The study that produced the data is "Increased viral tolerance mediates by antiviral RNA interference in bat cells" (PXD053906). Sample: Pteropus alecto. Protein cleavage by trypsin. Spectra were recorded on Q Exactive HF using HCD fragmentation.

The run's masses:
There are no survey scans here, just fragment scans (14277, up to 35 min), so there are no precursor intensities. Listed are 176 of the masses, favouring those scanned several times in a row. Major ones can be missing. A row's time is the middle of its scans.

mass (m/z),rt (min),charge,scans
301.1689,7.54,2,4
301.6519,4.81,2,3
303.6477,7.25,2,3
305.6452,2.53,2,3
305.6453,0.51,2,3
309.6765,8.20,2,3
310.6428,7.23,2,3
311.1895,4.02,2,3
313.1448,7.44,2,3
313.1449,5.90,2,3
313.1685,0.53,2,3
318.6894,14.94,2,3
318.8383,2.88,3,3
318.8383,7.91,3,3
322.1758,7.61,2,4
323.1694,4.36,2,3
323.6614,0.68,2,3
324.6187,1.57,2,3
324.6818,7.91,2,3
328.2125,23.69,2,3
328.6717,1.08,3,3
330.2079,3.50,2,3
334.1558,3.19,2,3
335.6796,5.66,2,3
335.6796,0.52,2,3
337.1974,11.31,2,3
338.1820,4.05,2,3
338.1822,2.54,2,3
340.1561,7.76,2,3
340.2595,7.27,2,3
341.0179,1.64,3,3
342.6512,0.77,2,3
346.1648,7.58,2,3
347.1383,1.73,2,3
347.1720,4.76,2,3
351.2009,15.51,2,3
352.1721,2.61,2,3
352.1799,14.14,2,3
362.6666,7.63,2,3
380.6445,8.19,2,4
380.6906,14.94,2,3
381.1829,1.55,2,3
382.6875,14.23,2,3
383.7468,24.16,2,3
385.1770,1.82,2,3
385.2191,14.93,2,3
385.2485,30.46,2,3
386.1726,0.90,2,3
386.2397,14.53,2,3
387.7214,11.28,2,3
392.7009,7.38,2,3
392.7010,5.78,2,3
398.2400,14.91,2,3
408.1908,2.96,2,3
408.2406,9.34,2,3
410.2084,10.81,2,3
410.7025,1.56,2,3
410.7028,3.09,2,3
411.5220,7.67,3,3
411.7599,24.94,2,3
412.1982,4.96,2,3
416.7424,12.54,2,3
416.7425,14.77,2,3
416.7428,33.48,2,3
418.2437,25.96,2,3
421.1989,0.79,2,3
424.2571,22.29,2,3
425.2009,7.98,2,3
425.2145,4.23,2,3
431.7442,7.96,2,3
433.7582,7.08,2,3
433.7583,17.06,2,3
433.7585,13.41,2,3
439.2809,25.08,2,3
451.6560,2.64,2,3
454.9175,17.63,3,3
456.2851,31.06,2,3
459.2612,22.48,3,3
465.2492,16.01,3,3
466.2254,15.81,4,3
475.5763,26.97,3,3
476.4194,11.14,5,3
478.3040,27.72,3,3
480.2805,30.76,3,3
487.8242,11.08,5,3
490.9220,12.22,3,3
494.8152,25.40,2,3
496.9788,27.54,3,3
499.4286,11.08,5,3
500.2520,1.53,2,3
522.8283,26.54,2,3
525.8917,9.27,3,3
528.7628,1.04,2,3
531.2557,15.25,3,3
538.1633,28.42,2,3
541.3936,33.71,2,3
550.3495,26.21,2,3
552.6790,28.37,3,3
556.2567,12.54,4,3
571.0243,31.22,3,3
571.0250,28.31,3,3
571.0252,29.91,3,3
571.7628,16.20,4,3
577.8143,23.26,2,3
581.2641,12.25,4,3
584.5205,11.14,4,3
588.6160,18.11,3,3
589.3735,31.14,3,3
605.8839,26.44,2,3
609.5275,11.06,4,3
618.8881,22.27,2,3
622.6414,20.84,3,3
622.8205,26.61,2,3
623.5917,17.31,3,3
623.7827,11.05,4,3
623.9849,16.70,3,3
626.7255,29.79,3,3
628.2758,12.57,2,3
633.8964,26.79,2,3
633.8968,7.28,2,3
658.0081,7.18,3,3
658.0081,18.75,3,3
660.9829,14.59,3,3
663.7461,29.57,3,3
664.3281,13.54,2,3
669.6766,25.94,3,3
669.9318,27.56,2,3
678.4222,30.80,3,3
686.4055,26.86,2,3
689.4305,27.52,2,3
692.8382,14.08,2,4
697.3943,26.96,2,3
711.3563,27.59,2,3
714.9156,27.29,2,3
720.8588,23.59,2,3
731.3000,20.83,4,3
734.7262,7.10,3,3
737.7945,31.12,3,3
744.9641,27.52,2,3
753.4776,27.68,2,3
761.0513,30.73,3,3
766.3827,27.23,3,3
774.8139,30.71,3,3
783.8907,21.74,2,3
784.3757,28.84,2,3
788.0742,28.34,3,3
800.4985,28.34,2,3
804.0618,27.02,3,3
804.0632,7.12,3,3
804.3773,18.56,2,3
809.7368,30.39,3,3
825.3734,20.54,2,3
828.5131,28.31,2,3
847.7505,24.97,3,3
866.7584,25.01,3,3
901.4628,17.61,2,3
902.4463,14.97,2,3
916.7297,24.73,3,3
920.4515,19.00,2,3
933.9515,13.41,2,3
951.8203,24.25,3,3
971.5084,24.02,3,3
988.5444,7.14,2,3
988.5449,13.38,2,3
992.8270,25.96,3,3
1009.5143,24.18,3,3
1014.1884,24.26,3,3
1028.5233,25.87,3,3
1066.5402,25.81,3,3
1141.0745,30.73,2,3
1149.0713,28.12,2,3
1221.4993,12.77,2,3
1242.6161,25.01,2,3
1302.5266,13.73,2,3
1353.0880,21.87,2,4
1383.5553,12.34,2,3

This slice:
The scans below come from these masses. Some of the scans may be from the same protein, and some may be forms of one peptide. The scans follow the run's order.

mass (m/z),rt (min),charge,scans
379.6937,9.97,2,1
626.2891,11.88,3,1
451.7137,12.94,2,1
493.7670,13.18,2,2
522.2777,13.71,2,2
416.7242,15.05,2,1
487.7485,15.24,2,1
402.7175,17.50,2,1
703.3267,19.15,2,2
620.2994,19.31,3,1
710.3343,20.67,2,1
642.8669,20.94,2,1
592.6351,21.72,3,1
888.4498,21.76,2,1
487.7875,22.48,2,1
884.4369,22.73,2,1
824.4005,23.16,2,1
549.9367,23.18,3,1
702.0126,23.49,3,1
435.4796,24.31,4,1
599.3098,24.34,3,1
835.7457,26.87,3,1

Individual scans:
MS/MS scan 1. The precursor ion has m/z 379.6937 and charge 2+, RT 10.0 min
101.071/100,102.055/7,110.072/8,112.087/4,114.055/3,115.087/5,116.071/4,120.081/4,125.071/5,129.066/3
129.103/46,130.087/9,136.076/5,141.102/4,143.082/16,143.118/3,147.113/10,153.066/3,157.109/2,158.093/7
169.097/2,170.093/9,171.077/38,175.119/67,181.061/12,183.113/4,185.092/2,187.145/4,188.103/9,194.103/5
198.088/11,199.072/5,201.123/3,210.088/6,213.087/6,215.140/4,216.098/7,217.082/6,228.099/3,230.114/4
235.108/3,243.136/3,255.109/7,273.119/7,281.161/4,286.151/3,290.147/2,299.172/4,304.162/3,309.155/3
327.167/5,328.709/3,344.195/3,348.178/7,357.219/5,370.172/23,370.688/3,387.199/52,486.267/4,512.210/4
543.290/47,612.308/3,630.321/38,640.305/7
Possible sequences:
1. [Carbamidomethyl]-ASGVPDR, 0.85
Assigned peaks: [(101.07, "a1+"), (112.09, "R-NH3 immonium"), (129.07, "b1+"), (157.11, "y1-H2O+"), (158.09, "y1-NH3+"), (175.12, "y1+"), (185.09, "internal-PD-CO"), (188.10, "a2+"), (198.09, "b2-H2O+"), (213.09, "internal-PD"), (216.10, "b2+"), (255.11, "b3-H2O+"), (273.12, "b3+"), (290.15, "y2+"), (370.17, "y3-NH3+"), (370.69, "prec-H2O++"), (387.20, "y3+"), (486.27, "y4+"), (543.29, "y5+"), (612.31, "y6-H2O+"), (630.32, "y6+")]

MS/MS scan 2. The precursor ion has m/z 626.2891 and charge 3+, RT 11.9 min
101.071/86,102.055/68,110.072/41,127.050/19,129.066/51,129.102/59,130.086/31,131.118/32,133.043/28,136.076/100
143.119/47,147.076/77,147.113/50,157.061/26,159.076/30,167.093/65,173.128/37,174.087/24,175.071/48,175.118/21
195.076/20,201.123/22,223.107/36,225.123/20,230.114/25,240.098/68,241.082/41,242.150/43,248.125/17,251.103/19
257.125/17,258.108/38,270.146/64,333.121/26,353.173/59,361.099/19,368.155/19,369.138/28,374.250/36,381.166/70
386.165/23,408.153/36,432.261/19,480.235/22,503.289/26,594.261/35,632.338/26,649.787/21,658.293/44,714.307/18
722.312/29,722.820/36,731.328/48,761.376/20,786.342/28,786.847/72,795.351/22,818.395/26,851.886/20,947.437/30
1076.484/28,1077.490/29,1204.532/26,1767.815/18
Possible sequences:
1. SSLQEQQEE[Carbamidomethyl]EEEARK, 0.40
2. SSLQEQQEEE[Carbamidomethyl]EEARK, 0.35
The fragments leave the site open.
Protein: Myosin-10 (PAL_GLEAN10010236, L5JXR9), if the peptide is right
Assigned peaks (first sequence): [(101.07, "Q immonium"), (102.06, "E immonium"), (129.10, "y1-H2O+"), (130.09, "y1-NH3+"), (147.08, "a2+"), (147.11, "y1+"), (157.06, "b2-H2O+"), (175.07, "b2+"), (270.15, "b3-H2O+"), (368.16, "internal-QEQ-H2O"), (374.25, "y3+"), (386.17, "internal-QEQ"), (503.29, "y4+"), (594.26, "y9-NH3++"), (632.34, "y5+"), (658.29, "y10-NH3++"), (722.31, "y11-H2O++"), (722.82, "y11-NH3++"), (731.33, "y11++"), (761.38, "y6+"), (786.34, "y12-H2O++"), (786.85, "y12-NH3++"), (795.35, "y12++"), (851.89, "y13++"), (947.44, "y7+"), (1076.48, "y8+"), (1077.49, "y8+ 13C"), (1204.53, "y9+")]

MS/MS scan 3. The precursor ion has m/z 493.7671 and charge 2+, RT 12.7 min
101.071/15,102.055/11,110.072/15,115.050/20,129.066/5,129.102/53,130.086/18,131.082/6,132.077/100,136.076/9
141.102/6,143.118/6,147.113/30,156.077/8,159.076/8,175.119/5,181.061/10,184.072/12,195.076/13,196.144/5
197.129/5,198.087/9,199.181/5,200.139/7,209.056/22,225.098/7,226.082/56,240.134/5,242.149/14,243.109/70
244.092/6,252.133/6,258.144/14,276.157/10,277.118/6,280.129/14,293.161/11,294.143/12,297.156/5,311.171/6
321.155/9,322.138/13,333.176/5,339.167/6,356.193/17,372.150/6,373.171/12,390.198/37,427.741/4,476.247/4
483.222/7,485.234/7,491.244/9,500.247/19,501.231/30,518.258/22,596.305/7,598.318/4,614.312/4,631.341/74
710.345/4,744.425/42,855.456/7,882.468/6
Possible sequences:
1. NQILQNEK, 0.99
Protein: Myosin-10 (PAL_GLEAN10010236, L5JXR9)
Assigned peaks: [(101.07, "Q immonium"), (102.06, "E immonium"), (129.10, "y1-H2O+"), (130.09, "y1-NH3+"), (147.11, "y1+"), (225.10, "b2-H2O+"), (226.08, "b2-NH3+"), (242.15, "internal-QI"), (243.11, "b2+"), (244.09, "internal-NE"), (258.14, "y2-H2O+"), (276.16, "y2+"), (339.17, "b3-NH3+"), (356.19, "b3+"), (372.15, "internal-QNE"), (373.17, "y3-NH3+"), (390.20, "y3+"), (427.74, "y7-H2O++"), (485.23, "internal-LQNE"), (500.25, "y4-H2O+"), (501.23, "y4-NH3+"), (518.26, "y4+"), (614.31, "y5-NH3+"), (631.34, "y5+"), (744.43, "y6+"), (855.46, "y7-NH3+")]

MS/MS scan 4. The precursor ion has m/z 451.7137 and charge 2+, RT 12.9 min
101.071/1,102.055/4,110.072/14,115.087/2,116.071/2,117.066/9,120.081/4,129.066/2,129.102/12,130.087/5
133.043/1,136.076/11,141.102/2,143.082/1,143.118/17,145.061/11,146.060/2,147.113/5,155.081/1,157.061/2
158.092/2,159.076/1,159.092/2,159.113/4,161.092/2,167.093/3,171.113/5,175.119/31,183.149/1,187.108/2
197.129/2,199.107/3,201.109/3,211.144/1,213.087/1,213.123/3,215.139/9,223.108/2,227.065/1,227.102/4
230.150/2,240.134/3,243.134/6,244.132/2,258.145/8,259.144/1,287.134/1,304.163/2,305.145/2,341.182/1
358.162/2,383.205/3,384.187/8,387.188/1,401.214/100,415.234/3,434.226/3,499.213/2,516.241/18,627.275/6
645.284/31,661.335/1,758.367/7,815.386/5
Possible sequences:
1. SGLEDPER, 0.99
Protein: Myosin-10 (PAL_GLEAN10010236, L5JXR9)
Assigned peaks: [(102.06, "E immonium"), (117.07, "a2+"), (143.12, "internal-GL-CO"), (145.06, "b2+"), (158.09, "y1-NH3+"), (171.11, "internal-GL"), (175.12, "y1+"), (199.11, "internal-PE-CO"), (213.09, "internal-DP"), (215.14, "internal-LE-CO"), (227.10, "internal-PE"), (230.15, "a3+"), (240.13, "b3-H2O+"), (243.13, "internal-LE"), (258.15, "b3+"), (287.13, "y2-NH3+"), (304.16, "y2+"), (358.16, "internal-LED"), (383.21, "y3-H2O+"), (384.19, "y3-NH3+"), (387.19, "b4+"), (401.21, "y3+"), (499.21, "y4-NH3+"), (516.24, "y4+"), (627.28, "y5-H2O+"), (645.28, "y5+"), (758.37, "y6+"), (815.39, "y7+")]

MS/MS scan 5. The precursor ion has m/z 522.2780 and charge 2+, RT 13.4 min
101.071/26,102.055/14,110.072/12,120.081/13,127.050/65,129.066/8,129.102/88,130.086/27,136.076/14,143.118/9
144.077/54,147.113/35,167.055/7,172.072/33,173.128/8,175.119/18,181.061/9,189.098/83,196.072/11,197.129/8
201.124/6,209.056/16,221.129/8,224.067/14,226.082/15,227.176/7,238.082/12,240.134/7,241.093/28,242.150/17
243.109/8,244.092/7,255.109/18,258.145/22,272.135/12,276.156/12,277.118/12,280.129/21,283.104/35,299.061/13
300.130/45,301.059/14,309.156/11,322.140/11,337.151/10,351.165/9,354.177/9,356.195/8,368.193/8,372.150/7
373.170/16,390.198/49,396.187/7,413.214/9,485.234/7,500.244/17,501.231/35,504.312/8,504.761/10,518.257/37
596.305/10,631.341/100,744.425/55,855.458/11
Relative to scan 3, this peptide measures about 57.02 Da heavier. The peaks in common include scan 3's y1+, y2+, y3+, y4+, y5+ and y6+. Moved by the same mass: scan 3's b2+ to 300.13, b3+ to 413.21.
Possible sequences:
1. [Carbamidomethyl]-NQILQNEK, 0.85
Protein: Myosin-10 (PAL_GLEAN10010236, L5JXR9)
Assigned peaks: [(101.07, "Q immonium"), (102.06, "E immonium"), (129.10, "y1-H2O+"), (130.09, "y1-NH3+"), (144.08, "a1+"), (147.11, "y1+"), (172.07, "b1+"), (226.08, "internal-NE-H2O"), (227.18, "internal-IL"), (242.15, "internal-QI"), (243.11, "internal-QN"), (244.09, "internal-NE"), (258.15, "y2-H2O+"), (272.14, "a2+"), (276.16, "y2+"), (283.10, "b2-NH3+"), (300.13, "b2+"), (356.20, "internal-LQN"), (372.15, "internal-QNE"), (373.17, "y3-NH3+"), (390.20, "y3+"), (396.19, "b3-NH3+"), (413.21, "b3+"), (485.23, "internal-LQNE"), (500.24, "y4-H2O+"), (501.23, "y4-NH3+"), (518.26, "y4+"), (631.34, "y5+"), (744.43, "y6+"), (855.46, "y7-NH3+")]

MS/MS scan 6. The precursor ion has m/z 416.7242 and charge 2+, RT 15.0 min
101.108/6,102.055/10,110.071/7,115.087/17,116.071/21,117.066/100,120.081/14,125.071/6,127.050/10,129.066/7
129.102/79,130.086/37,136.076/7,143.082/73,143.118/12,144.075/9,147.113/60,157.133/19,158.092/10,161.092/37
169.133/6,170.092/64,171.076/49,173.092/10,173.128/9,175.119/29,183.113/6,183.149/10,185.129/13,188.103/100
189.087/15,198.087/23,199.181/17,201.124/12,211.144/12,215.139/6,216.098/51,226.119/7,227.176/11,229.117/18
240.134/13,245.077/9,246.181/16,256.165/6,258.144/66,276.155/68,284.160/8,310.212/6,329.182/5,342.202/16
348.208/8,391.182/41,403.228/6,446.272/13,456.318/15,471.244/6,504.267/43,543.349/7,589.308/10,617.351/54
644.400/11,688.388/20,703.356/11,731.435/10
Possible sequences:
1. [Carbamidomethyl]-SALLDEK, 0.85
Protein: Myosin-10 (PAL_GLEAN10010236, L5JXR9)
Assigned peaks: [(101.11, "K immonium"), (102.06, "E immonium"), (117.07, "a1+"), (129.10, "y1-H2O+"), (130.09, "y1-NH3+"), (147.11, "y1+"), (157.13, "internal-AL-CO"), (185.13, "internal-AL"), (188.10, "a2+"), (198.09, "b2-H2O+"), (199.18, "internal-LL-CO"), (201.12, "internal-LD-CO"), (216.10, "b2+"), (227.18, "internal-LL"), (229.12, "internal-LD"), (245.08, "internal-DE"), (258.14, "y2-H2O+"), (276.16, "y2+"), (329.18, "b3+"), (342.20, "internal-LLD"), (391.18, "y3+"), (471.24, "internal-LLDE"), (504.27, "y4+"), (617.35, "y5+"), (688.39, "y6+")]

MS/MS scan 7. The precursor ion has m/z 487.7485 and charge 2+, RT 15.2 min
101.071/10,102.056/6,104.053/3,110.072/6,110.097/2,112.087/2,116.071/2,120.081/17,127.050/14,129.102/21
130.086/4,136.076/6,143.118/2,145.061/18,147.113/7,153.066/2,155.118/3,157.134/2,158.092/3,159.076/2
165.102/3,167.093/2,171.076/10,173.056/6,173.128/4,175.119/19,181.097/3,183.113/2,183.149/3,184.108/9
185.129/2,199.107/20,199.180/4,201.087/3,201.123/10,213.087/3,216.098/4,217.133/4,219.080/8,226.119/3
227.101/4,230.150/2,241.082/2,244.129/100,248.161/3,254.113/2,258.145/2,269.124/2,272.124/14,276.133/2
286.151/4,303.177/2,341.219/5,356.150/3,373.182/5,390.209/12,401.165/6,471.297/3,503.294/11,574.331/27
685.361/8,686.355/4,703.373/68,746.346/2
Possible sequences:
1. [Carbamidomethyl]-DVEALSQR, 0.75
2. D[Carbamidomethyl]VEALSQR, 0.15
The fragments leave the site open.
Protein: Myosin-10 (PAL_GLEAN10010236, L5JXR9)
Assigned peaks (first sequence): [(101.07, "Q immonium"), (102.06, "E immonium"), (112.09, "R-NH3 immonium"), (145.06, "a1+"), (157.13, "internal-AL-CO"), (158.09, "y1-NH3+"), (173.06, "b1+"), (173.13, "internal-LS-CO"), (175.12, "y1+"), (183.11, "internal-LS-H2O"), (185.13, "internal-AL"), (201.09, "internal-EA"), (201.12, "internal-LS"), (216.10, "internal-SQ"), (244.13, "a2+"), (254.11, "b2-H2O+"), (272.12, "b2+"), (286.15, "y2-NH3+"), (303.18, "y2+"), (373.18, "y3-NH3+"), (390.21, "y3+"), (401.17, "b3+"), (503.29, "y4+"), (574.33, "y5+"), (685.36, "y6-H2O+"), (703.37, "y6+")]

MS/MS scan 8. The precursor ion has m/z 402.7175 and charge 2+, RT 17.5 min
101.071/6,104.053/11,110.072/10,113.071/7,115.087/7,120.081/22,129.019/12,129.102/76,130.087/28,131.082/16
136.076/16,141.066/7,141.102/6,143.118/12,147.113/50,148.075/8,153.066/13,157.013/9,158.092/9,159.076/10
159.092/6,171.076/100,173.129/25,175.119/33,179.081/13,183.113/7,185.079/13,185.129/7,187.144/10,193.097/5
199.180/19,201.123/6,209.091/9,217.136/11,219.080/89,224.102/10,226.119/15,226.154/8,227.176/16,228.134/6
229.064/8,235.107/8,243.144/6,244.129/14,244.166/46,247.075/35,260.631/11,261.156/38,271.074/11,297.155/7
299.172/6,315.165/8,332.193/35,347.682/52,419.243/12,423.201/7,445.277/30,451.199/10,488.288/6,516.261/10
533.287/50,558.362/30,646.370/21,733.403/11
Possible sequences:
1. DMLLANK, 0.90
Protein: 60S acidic ribosomal protein P0 (PAL_GLEAN10010776, L5KVT7)
Assigned peaks: [(104.05, "M immonium"), (129.10, "y1-H2O+"), (130.09, "y1-NH3+"), (147.11, "y1+"), (219.08, "a2+"), (229.06, "b2-H2O+"), (243.14, "y2-H2O+"), (244.13, "y2-NH3+"), (247.08, "b2+"), (261.16, "y2+"), (299.17, "internal-LAN"), (315.17, "y3-NH3+"), (332.19, "y3+"), (445.28, "y4+"), (558.36, "y5+")]

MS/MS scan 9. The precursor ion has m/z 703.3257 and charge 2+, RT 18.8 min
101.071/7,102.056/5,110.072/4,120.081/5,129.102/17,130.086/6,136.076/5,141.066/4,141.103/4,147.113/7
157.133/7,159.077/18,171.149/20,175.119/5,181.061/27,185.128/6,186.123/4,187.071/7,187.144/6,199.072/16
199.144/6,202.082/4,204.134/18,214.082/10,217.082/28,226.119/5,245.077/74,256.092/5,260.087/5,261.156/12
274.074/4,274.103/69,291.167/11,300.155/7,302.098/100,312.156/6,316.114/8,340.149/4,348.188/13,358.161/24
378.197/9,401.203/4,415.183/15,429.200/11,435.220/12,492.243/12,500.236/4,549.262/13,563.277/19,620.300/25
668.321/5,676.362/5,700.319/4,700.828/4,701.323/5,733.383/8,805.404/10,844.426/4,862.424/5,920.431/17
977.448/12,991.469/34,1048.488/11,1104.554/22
Possible sequences:
1. DELADEIANSGSGK, 0.75
Assigned peaks: [(102.06, "E immonium"), (129.10, "y1-H2O+"), (130.09, "y1-NH3+"), (147.11, "y1+"), (186.12, "y2-H2O+"), (202.08, "internal-GSG"), (204.13, "y2+"), (217.08, "a2+"), (245.08, "b2+"), (291.17, "y3+"), (300.16, "internal-LAD"), (316.11, "internal-ADE"), (340.15, "b3-H2O+"), (348.19, "y4+"), (358.16, "b3+"), (401.20, "a4+"), (429.20, "b4+"), (435.22, "y5+"), (549.26, "y6+"), (620.30, "y7+"), (733.38, "y8+"), (862.42, "y9+"), (977.45, "y10+"), (1048.49, "y11+")]

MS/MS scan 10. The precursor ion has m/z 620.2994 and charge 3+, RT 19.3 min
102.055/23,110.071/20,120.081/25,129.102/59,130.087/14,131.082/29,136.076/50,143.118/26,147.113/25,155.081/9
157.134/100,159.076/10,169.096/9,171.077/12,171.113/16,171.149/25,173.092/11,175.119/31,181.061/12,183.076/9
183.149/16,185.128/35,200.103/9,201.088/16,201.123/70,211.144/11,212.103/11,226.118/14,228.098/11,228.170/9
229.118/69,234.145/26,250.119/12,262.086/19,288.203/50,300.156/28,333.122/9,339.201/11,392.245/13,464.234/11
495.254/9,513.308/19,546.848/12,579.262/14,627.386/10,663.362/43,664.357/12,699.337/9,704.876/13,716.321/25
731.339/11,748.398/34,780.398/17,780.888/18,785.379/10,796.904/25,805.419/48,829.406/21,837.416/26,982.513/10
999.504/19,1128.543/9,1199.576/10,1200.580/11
Possible sequences:
1. VEAVNM[Oxidation]AEGIIHDTESK, 0.99
Protein: Stress-70 protein, mitochondrial (PAL_GLEAN10016815, L5JU93)
Assigned peaks: [(102.06, "E immonium"), (110.07, "H immonium"), (129.10, "y1-H2O+"), (130.09, "y1-NH3+"), (147.11, "y1+"), (173.09, "y3-H2O++"), (201.12, "a2+"), (229.12, "b2+"), (234.15, "y2+"), (300.16, "b3+"), (333.12, "internal-NM[Oxidation]A"), (464.23, "y4+"), (495.25, "b5-H2O+"), (579.26, "y5+"), (716.32, "y6+"), (731.34, "b7+"), (829.41, "y7+"), (999.50, "y9+"), (1128.54, "y10+")]

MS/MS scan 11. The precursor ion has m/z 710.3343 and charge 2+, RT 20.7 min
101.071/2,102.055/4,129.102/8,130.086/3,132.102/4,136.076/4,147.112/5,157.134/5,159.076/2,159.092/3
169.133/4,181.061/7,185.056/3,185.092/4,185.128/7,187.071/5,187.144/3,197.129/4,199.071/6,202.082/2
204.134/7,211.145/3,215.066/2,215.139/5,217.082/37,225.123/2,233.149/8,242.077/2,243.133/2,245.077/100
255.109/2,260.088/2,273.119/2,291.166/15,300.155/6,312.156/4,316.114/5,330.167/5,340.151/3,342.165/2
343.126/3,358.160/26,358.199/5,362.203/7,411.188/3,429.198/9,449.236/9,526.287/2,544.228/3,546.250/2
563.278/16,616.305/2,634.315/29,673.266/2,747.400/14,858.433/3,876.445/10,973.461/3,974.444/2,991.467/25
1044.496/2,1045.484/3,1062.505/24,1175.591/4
Possible sequences:
1. DELADEIANSASGK, 0.99
Protein: Myosin-10 (PAL_GLEAN10010236, L5JXR9)
Assigned peaks: [(102.06, "E immonium"), (129.10, "y1-H2O+"), (130.09, "y1-NH3+"), (147.11, "y1+"), (157.13, "internal-LA-CO"), (159.08, "internal-SA"), (185.13, "internal-LA"), (187.07, "internal-AD"), (202.08, "internal-NS"), (204.13, "y2+"), (215.14, "internal-EL-CO"), (217.08, "a2+"), (225.12, "internal-EL-H2O"), (243.13, "internal-EL"), (245.08, "b2+"), (255.11, "internal-ANS-H2O"), (273.12, "internal-ANS"), (291.17, "y3+"), (300.16, "internal-LAD"), (316.11, "internal-ADE"), (330.17, "a3+"), (340.15, "b3-H2O+"), (358.16, "b3+"), (362.20, "y4+"), (411.19, "b4-H2O+"), (429.20, "b4+"), (449.24, "y5+"), (544.23, "b5+"), (546.25, "y6-NH3+"), (563.28, "y6+"), (616.31, "y7-H2O+"), (634.32, "y7+"), (673.27, "b6+"), (747.40, "y8+"), (858.43, "y9-H2O+"), (876.45, "y9+"), (973.46, "y10-H2O+"), (974.44, "y10-NH3+"), (991.47, "y10+"), (1044.50, "y11-H2O+"), (1045.48, "y11-NH3+"), (1062.51, "y11+"), (1175.59, "y12+")]

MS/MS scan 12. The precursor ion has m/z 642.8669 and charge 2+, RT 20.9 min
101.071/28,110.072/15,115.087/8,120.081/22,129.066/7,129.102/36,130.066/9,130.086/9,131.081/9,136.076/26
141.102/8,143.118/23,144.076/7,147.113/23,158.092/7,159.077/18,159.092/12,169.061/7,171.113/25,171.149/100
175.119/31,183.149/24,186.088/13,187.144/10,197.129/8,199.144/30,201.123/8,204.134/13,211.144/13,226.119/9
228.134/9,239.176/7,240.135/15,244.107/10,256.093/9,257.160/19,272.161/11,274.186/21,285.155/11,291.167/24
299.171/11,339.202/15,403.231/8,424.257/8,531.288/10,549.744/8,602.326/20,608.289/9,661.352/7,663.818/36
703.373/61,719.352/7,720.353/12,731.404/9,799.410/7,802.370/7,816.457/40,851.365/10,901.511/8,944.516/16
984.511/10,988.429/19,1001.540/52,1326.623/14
Possible sequences:
1. LGIGQLTAQEVR, 0.99
Protein: LETM1 domain-containing protein 1 (PAL_GLEAN10005130, L5L6Y7)
Assigned peaks: [(101.07, "Q immonium"), (143.12, "a2+"), (158.09, "y1-NH3+"), (171.11, "b2+"), (175.12, "y1+"), (228.13, "internal-GIG"), (257.16, "y2-NH3+"), (274.19, "y2+"), (299.17, "internal-IGQ"), (403.23, "y3+"), (531.29, "y4+"), (602.33, "y5+"), (703.37, "y6+"), (816.46, "y7+"), (944.52, "y8+"), (984.51, "y9-NH3+"), (1001.54, "y9+")]

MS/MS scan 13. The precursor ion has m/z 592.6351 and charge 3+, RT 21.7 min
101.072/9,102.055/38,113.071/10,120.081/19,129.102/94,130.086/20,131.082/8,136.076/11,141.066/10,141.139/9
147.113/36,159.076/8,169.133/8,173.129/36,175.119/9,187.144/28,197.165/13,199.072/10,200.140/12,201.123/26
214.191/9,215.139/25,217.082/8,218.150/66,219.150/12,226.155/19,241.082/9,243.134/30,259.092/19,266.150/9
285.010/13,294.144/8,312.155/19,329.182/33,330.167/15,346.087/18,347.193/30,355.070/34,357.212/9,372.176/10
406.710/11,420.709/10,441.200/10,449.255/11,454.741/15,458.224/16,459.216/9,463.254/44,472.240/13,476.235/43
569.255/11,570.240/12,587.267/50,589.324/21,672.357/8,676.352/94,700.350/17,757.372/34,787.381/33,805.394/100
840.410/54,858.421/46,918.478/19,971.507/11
Possible sequences:
1. KIDDDLGTIESLEEAK, 0.99
Protein: Myosin-10 (PAL_GLEAN10010236, L5JXR9)
Assigned peaks: [(102.06, "E immonium"), (129.10, "y1-H2O+"), (130.09, "y1-NH3+"), (131.08, "internal-GT-CO"), (141.07, "internal-GT-H2O"), (147.11, "y1+"), (159.08, "internal-GT"), (187.14, "internal-TI-CO"), (199.07, "internal-ES-H2O"), (200.14, "y2-H2O+"), (201.12, "y2-NH3+"), (214.19, "a2+"), (215.14, "internal-TI"), (217.08, "internal-ES"), (218.15, "y2+"), (241.08, "internal-EE-H2O"), (243.13, "internal-IE"), (259.09, "internal-EE"), (329.18, "y3-H2O+"), (330.17, "y3-NH3+"), (346.09, "internal-DDD"), (347.19, "y3+"), (357.21, "b3+"), (372.18, "internal-LEE"), (420.71, "b8-H2O++"), (458.22, "y4-H2O+"), (472.24, "b4+"), (476.24, "y4+"), (569.26, "b5-H2O+"), (570.24, "b5-NH3+"), (587.27, "b5+"), (589.32, "y5+"), (672.36, "a6+"), (676.35, "y6+"), (700.35, "b6+"), (757.37, "b7+"), (787.38, "y7-H2O+"), (805.39, "y7+"), (840.41, "b8-H2O+"), (858.42, "b8+"), (918.48, "y8+"), (971.51, "b9+")]

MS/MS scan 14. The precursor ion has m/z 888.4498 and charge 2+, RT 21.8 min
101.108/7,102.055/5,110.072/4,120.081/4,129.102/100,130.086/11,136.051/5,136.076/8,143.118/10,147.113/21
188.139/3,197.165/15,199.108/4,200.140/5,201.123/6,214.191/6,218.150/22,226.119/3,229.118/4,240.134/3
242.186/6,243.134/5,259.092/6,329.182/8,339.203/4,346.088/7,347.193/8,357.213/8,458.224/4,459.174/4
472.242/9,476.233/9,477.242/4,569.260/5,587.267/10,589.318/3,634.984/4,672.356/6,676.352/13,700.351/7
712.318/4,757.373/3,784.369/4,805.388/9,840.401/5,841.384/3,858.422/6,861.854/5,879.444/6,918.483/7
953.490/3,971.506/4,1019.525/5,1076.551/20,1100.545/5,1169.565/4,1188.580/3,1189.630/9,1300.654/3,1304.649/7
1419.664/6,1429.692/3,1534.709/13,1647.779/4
Same neutral mass as scan 13, in a different charge state and at about the same time. Shared peaks include scan 13's y1+, y2+, y3+, y4+, y5+, y6+, y7+ and y8+.
Possible sequences:
1. KIDDDLGTIESLEEAK, 0.99
Protein: Myosin-10 (PAL_GLEAN10010236, L5JXR9)
Assigned peaks: [(101.11, "a1+"), (102.06, "E immonium"), (129.10, "y1-H2O+"), (130.09, "y1-NH3+"), (147.11, "y1+"), (200.14, "y2-H2O+"), (201.12, "y2-NH3+"), (214.19, "a2+"), (218.15, "y2+"), (229.12, "internal-ID"), (242.19, "b2+"), (243.13, "internal-IE"), (259.09, "internal-EE"), (329.18, "y3-H2O+"), (339.20, "b3-H2O+"), (346.09, "internal-DDD"), (347.19, "y3+"), (357.21, "b3+"), (458.22, "y4-H2O+"), (459.17, "internal-IDDD"), (472.24, "b4+"), (476.23, "y4+"), (569.26, "b5-H2O+"), (587.27, "b5+"), (589.32, "y5+"), (672.36, "a6+"), (676.35, "y6+"), (700.35, "b6+"), (757.37, "b7+"), (805.39, "y7+"), (840.40, "b8-H2O+"), (841.38, "b8-NH3+"), (858.42, "b8+"), (879.44, "prec-H2O++"), (918.48, "y8+"), (953.49, "b9-H2O+"), (971.51, "b9+"), (1019.53, "y9+"), (1076.55, "y10+"), (1100.55, "b10+"), (1169.57, "b11-H2O+"), (1189.63, "y11+"), (1300.65, "b12+"), (1304.65, "y12+"), (1429.69, "b13+"), (1534.71, "y14+"), (1647.78, "y15+")]

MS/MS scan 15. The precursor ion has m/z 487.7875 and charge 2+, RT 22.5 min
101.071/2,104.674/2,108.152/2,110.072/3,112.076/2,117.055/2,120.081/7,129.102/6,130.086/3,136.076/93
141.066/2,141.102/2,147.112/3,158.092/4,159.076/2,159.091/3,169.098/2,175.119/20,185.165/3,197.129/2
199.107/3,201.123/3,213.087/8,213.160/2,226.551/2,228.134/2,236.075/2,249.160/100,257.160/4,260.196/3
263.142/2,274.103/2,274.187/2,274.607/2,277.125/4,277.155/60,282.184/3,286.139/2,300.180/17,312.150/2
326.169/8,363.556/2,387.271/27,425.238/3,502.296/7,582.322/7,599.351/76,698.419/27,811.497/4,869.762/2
Possible sequences:
1. YLVPDLVR, 0.99
Protein: Nicotinamide-nucleotide adenylyltransferase (PAL_GLEAN10013022, L5KG64)
Assigned peaks: [(136.08, "Y immonium"), (158.09, "y1-NH3+"), (175.12, "y1+"), (185.17, "internal-LV-CO"), (197.13, "internal-VP"), (213.09, "internal-PD"), (213.16, "internal-LV"), (249.16, "a2+"), (257.16, "y2-NH3+"), (274.19, "y2+"), (277.16, "b2+"), (300.18, "y5++"), (326.17, "internal-PDL"), (387.27, "y3+"), (425.24, "internal-LVPD"), (502.30, "y4+"), (582.32, "y5-NH3+"), (599.35, "y5+"), (698.42, "y6+"), (811.50, "y7+")]

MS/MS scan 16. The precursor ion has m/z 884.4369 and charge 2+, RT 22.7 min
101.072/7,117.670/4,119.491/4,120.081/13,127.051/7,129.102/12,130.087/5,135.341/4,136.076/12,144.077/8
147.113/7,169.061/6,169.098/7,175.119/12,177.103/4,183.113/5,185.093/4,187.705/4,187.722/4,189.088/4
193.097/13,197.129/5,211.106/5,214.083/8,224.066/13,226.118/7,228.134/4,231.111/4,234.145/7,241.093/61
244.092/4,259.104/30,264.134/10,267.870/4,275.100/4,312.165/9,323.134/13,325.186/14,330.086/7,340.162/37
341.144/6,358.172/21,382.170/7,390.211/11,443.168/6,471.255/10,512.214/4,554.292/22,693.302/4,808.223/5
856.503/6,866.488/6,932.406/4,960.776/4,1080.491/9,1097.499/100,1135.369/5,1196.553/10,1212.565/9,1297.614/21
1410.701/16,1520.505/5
Possible sequences:
1. [Carbamidomethyl]-NSVITVPAYFNDSQR, 0.70
Protein: Stress-70 protein, mitochondrial (PAL_GLEAN10016815, L5JU93), if the peptide is right
Assigned peaks: [(101.07, "Q immonium"), (120.08, "F immonium"), (136.08, "Y immonium"), (144.08, "a1+"), (169.10, "internal-PA"), (175.12, "y1+"), (197.13, "internal-VP"), (231.11, "a2+"), (241.09, "b2-H2O+"), (259.10, "b2+"), (340.16, "b3-H2O+"), (341.14, "b3-NH3+"), (358.17, "b3+"), (390.21, "y3+"), (471.26, "b4+"), (554.29, "b5-H2O+"), (1097.50, "y9+"), (1297.61, "y11+"), (1410.70, "y12+")]

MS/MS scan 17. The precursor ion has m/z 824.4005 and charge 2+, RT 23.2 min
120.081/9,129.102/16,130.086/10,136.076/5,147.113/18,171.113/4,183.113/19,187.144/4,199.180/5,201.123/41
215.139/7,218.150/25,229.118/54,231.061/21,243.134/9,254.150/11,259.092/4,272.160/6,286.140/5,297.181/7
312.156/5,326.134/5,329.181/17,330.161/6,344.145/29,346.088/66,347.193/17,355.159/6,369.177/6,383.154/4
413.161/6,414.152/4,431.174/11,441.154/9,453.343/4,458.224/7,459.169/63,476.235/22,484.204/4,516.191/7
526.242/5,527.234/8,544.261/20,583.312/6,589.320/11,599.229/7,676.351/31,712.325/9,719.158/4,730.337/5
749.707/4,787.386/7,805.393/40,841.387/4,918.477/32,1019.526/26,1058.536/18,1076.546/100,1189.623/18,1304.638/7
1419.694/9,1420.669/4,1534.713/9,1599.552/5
Compared with scan 13, this peptide measures about 128.10 Da lighter. Shared peaks include that scan's y1+, y2+, y3+, y4+, y5+, y6+, y7+ and y8+. Moved by the same mass: that scan's b3+ to 229.12 (b2+ here), b4+ to 344.15 (b3+ here), b5+ to 459.17 (b4+ here).
Possible sequences:
1. IDDDLGTIESLEEAK, 0.99
Protein: Myosin-10 (PAL_GLEAN10010236, L5JXR9)
Assigned peaks: [(129.10, "y1-H2O+"), (130.09, "y1-NH3+"), (147.11, "y1+"), (171.11, "internal-LG"), (187.14, "internal-TI-CO"), (201.12, "a2+"), (215.14, "internal-TI"), (218.15, "y2+"), (229.12, "b2+"), (231.06, "internal-DD"), (243.13, "internal-IE"), (254.15, "internal-LGT-H2O"), (259.09, "internal-EE"), (272.16, "internal-LGT"), (286.14, "internal-DLG"), (326.13, "b3-H2O+"), (329.18, "y3-H2O+"), (344.15, "b3+"), (346.09, "internal-DDD"), (347.19, "y3+"), (431.17, "a4+"), (458.22, "y4-H2O+"), (459.17, "b4+"), (476.24, "y4+"), (589.32, "y5+"), (676.35, "y6+"), (787.39, "y7-H2O+"), (805.39, "y7+"), (918.48, "y8+"), (1019.53, "y9+"), (1058.54, "y10-H2O+"), (1076.55, "y10+"), (1189.62, "y11+"), (1419.69, "y13+"), (1534.71, "y14+")]

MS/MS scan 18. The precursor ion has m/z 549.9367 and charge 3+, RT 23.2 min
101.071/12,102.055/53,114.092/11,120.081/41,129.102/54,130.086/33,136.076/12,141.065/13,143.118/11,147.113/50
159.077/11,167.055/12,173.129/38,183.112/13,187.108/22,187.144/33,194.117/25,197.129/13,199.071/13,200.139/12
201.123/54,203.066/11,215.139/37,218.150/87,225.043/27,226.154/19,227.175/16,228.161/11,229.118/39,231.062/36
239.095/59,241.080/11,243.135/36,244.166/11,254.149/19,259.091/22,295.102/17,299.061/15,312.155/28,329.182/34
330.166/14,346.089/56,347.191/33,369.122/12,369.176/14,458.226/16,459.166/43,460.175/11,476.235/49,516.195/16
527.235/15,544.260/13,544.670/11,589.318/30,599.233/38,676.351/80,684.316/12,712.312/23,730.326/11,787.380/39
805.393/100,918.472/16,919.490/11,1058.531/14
The same neutral mass as scan 17, at another charge and at about the same time. The peaks in common include that scan's y1+, y2+, y3+, y4+, y5+, y6+, y7+ and y8+.
Possible sequences:
1. IDDDLGTIESLEEAK, 0.99
Protein: Myosin-10 (PAL_GLEAN10010236, L5JXR9)
Assigned peaks: [(102.06, "E immonium"), (129.10, "y1-H2O+"), (130.09, "y1-NH3+"), (141.07, "internal-GT-H2O"), (147.11, "y1+"), (159.08, "internal-GT"), (187.14, "internal-TI-CO"), (197.13, "internal-TI-H2O"), (200.14, "y2-H2O+"), (201.12, "a2+"), (203.07, "internal-DD-CO"), (215.14, "internal-TI"), (218.15, "y2+"), (229.12, "b2+"), (231.06, "internal-DD"), (241.08, "internal-EE-H2O"), (243.14, "internal-IE"), (259.09, "internal-EE"), (329.18, "y3-H2O+"), (330.17, "y3-NH3+"), (346.09, "internal-DDD"), (347.19, "y3+"), (458.23, "y4-H2O+"), (476.24, "y4+"), (544.26, "prec-NH3+++"), (589.32, "y5+"), (676.35, "y6+"), (712.31, "b7-H2O+"), (730.33, "b7+"), (787.38, "y7-H2O+"), (805.39, "y7+"), (918.47, "y8+"), (1058.53, "y10-H2O+")]

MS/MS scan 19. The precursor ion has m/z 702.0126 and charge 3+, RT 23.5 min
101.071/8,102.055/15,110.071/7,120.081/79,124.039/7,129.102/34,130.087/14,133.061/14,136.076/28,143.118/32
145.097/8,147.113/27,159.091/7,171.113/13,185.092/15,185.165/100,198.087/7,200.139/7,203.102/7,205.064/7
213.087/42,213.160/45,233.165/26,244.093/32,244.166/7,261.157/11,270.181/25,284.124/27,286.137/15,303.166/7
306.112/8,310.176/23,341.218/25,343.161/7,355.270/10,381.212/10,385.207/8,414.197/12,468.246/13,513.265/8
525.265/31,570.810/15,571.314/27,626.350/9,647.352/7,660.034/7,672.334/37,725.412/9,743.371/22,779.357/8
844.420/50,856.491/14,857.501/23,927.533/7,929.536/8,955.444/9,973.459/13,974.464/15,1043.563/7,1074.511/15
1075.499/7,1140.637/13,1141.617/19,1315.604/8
Possible sequences:
1. IVGLDQVTGM[Oxidation]TETAFGSAYK, 0.99
Protein: Myosin-10 (PAL_GLEAN10010236, L5JXR9)
Assigned peaks: [(101.07, "Q immonium"), (102.06, "E immonium"), (120.08, "F immonium"), (129.10, "y1-H2O+"), (130.09, "y1-NH3+"), (136.08, "Y immonium"), (143.12, "internal-GL-CO"), (147.11, "y1+"), (171.11, "internal-GL"), (185.17, "a2+"), (205.06, "internal-GM[Oxidation]"), (213.16, "b2+"), (244.09, "internal-DQ"), (270.18, "b3+"), (286.14, "internal-GLD"), (306.11, "internal-TGM[Oxidation]"), (310.18, "y2+"), (343.16, "internal-DQV"), (381.21, "y3+"), (385.21, "internal-VGLD"), (414.20, "y8-NH3++"), (468.25, "y4+"), (525.27, "y5+"), (626.35, "b6+"), (672.33, "y6+"), (725.41, "b7+"), (743.37, "y7+"), (844.42, "y8+"), (955.44, "y9-H2O+"), (973.46, "y9+"), (974.46, "y9+ 13C"), (1074.51, "y10+")]

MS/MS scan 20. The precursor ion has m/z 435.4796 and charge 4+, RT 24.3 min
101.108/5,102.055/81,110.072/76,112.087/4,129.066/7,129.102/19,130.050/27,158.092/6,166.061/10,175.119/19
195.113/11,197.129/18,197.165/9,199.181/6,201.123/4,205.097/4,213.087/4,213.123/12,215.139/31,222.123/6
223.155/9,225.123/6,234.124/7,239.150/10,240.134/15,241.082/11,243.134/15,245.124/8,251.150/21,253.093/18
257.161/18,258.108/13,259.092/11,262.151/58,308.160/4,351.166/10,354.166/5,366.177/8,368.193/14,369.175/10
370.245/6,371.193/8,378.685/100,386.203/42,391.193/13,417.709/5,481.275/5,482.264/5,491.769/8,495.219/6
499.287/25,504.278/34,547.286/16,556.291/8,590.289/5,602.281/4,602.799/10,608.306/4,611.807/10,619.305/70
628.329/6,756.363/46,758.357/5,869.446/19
Possible sequences:
1. KQELEEILHDLESR, 0.99
Protein: Myosin-10 (PAL_GLEAN10010236, L5JXR9)
Assigned peaks: [(101.11, "a1+"), (102.06, "E immonium"), (110.07, "H immonium"), (112.09, "R-NH3 immonium"), (158.09, "y1-NH3+"), (175.12, "y1+"), (215.14, "internal-EL-CO"), (223.16, "internal-LH-CO"), (225.12, "internal-EL-H2O"), (239.15, "b2-H2O+"), (240.13, "b2-NH3+"), (241.08, "internal-EE-H2O"), (243.13, "internal-EL"), (245.12, "y2-NH3+"), (251.15, "internal-LH"), (253.09, "internal-HD"), (257.16, "b2+"), (258.11, "internal-QE"), (259.09, "internal-EE"), (262.15, "y2+"), (366.18, "internal-LHD"), (368.19, "b3-H2O+"), (369.18, "b3-NH3+"), (371.19, "y9+++"), (378.69, "y6++"), (386.20, "b3+"), (391.19, "y3+"), (481.28, "b4-H2O+"), (482.26, "b4-NH3+"), (491.77, "y8++"), (495.22, "internal-HDLE"), (499.29, "b4+"), (504.28, "y4+"), (547.29, "y9-H2O++"), (556.29, "y9++"), (602.28, "y5-NH3+"), (611.81, "y10-H2O++"), (619.31, "y5+"), (628.33, "b5+"), (756.36, "y6+"), (869.45, "y7+")]

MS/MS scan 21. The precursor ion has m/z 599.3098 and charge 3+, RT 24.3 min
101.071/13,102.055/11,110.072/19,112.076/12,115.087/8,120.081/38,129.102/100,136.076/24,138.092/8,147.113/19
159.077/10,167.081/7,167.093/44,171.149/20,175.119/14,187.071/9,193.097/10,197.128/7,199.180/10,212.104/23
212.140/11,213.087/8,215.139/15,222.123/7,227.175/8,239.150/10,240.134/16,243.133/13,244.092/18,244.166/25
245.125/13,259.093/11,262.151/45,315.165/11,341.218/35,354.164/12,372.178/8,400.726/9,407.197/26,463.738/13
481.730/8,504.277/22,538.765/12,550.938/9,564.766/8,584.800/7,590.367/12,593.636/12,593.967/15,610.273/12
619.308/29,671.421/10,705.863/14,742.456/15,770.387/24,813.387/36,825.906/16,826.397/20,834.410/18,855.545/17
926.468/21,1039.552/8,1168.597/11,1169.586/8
Compared with scan 20, the neutral mass is about 57.02 Da heavier. The peaks in common include that scan's y1+, y2+, y4+ and y5+. Moved by the same mass, divided by the ion's charge: scan 20's y6+ to 813.39, y6++ to 407.20, y7+ to 926.47, y9++ to 584.80.
Possible sequences:
1. KQELEEILH[Carbamidomethyl]DLESR, 0.90
Protein: Myosin-10 (PAL_GLEAN10010236, L5JXR9)
Assigned peaks: [(101.07, "Q immonium"), (102.06, "E immonium"), (110.07, "H immonium"), (175.12, "y1+"), (239.15, "b2-H2O+"), (240.13, "b2-NH3+"), (245.13, "y2-NH3+"), (262.15, "y2+"), (354.16, "internal-ELE-H2O"), (372.18, "internal-ELE"), (407.20, "y6++"), (463.74, "y7++"), (504.28, "y4+"), (584.80, "y9++"), (593.64, "prec-NH3+++"), (593.97, "prec-NH3+++ 13C"), (619.31, "y5+"), (705.86, "y11++"), (770.39, "y12++"), (813.39, "y6+"), (825.91, "y13-NH3++"), (834.41, "y13++"), (926.47, "y7+"), (1039.55, "y8+"), (1168.60, "y9+")]

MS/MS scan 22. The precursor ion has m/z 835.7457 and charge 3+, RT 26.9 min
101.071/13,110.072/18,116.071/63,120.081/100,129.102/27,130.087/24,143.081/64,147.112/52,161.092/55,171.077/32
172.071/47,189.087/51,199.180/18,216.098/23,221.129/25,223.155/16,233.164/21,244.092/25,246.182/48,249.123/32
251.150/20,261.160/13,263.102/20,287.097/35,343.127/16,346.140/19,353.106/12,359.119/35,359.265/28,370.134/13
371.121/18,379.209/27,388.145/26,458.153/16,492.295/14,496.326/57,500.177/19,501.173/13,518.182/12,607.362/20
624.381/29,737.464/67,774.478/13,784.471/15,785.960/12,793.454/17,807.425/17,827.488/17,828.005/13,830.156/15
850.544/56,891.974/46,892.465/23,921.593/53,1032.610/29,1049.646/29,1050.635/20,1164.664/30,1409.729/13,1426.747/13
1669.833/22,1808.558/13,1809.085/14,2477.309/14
Possible sequences:
1. STNGDTFLGGEDFDQALLQHIVK, 0.99
Protein: Stress-70 protein, mitochondrial (PAL_GLEAN10016815, L5JU93)
Assigned peaks: [(101.07, "Q immonium"), (110.07, "H immonium"), (120.08, "F immonium"), (129.10, "y1-H2O+"), (130.09, "y1-NH3+"), (147.11, "y1+"), (161.09, "a2+"), (171.08, "b2-H2O+"), (172.07, "internal-NG"), (189.09, "b2+"), (216.10, "internal-TN"), (221.13, "internal-TF-CO"), (223.16, "internal-HI-CO"), (233.16, "internal-FL-CO"), (244.09, "internal-DQ"), (246.18, "y2+"), (249.12, "internal-TF"), (251.15, "internal-HI"), (261.16, "internal-FL"), (263.10, "internal-DF"), (287.10, "internal-NGD"), (343.13, "b4-NH3+"), (359.12, "internal-GGED"), (359.27, "y3+"), (379.21, "internal-LQH"), (388.15, "internal-TNGD"), (458.15, "b5-NH3+"), (492.30, "internal-LLQH"), (496.33, "y4+"), (607.36, "y5-NH3+"), (624.38, "y5+"), (737.46, "y6+"), (850.54, "y7+"), (891.97, "y16++"), (921.59, "y8+"), (1032.61, "y9-NH3+"), (1049.65, "y9+"), (1164.66, "y10+"), (1409.73, "y12-NH3+"), (1426.75, "y12+"), (1669.83, "y15+")]

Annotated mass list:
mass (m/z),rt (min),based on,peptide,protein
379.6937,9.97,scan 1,[Carbamidomethyl]-ASGVPDR,-
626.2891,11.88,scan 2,SSLQEQQEE[Carbamidomethyl]EEEARK (only a guess),"Myosin-10 (L5JXR9), if the peptide is right"
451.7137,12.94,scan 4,SGLEDPER,Myosin-10 (L5JXR9)
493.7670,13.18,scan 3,NQILQNEK,Myosin-10 (L5JXR9)
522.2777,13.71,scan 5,[Carbamidomethyl]-NQILQNEK,Myosin-10 (L5JXR9)
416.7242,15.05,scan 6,[Carbamidomethyl]-SALLDEK,Myosin-10 (L5JXR9)
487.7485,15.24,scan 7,[Carbamidomethyl]-DVEALSQR (site uncertain),Myosin-10 (L5JXR9)
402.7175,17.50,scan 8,DMLLANK,60S acidic ribosomal protein P0 (L5KVT7)
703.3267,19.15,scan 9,DELADEIANSGSGK (uncertain),-
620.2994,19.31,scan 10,VEAVNM[Oxidation]AEGIIHDTESK,"Stress-70 protein, mitochondrial (L5JU93)"
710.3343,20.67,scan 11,DELADEIANSASGK,Myosin-10 (L5JXR9)
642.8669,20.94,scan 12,LGIGQLTAQEVR,LETM1 domain-containing protein 1 (L5L6Y7)
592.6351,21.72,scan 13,KIDDDLGTIESLEEAK,Myosin-10 (L5JXR9)
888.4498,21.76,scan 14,KIDDDLGTIESLEEAK,Myosin-10 (L5JXR9)
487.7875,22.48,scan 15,YLVPDLVR,Nicotinamide-nucleotide adenylyltransferase (L5KG64)
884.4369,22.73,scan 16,[Carbamidomethyl]-NSVITVPAYFNDSQR (uncertain),"Stress-70 protein, mitochondrial (L5JU93), if the peptide is right"
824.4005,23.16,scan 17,IDDDLGTIESLEEAK,Myosin-10 (L5JXR9)
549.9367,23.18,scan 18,IDDDLGTIESLEEAK,Myosin-10 (L5JXR9)
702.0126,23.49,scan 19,IVGLDQVTGM[Oxidation]TETAFGSAYK,Myosin-10 (L5JXR9)
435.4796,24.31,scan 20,KQELEEILHDLESR,Myosin-10 (L5JXR9)
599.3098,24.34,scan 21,KQELEEILH[Carbamidomethyl]DLESR,Myosin-10 (L5JXR9)
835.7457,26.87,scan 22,STNGDTFLGGEDFDQALLQHIVK,"Stress-70 protein, mitochondrial (L5JU93)"

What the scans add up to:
- Scans 3, 4, 5, 6, 7, 11, 13, 14, 17, 18, 19, 20 and 21: 9 peptides of Myosin-10 (PAL_GLEAN10010236, L5JXR9). These scans cover residues 33-40, 653-672, 945-958, 966-973, 1407-1422, 1428-1435 and 1739-1759 of its 2004 residues. Scan 2 may belong here too.
- Scans 10 and 22: 2 peptides of Stress-70 protein, mitochondrial (PAL_GLEAN10016815, L5JU93). These scans cover residues 266-288 and 592-608 of its 692 residues. Scan 16 may belong here too.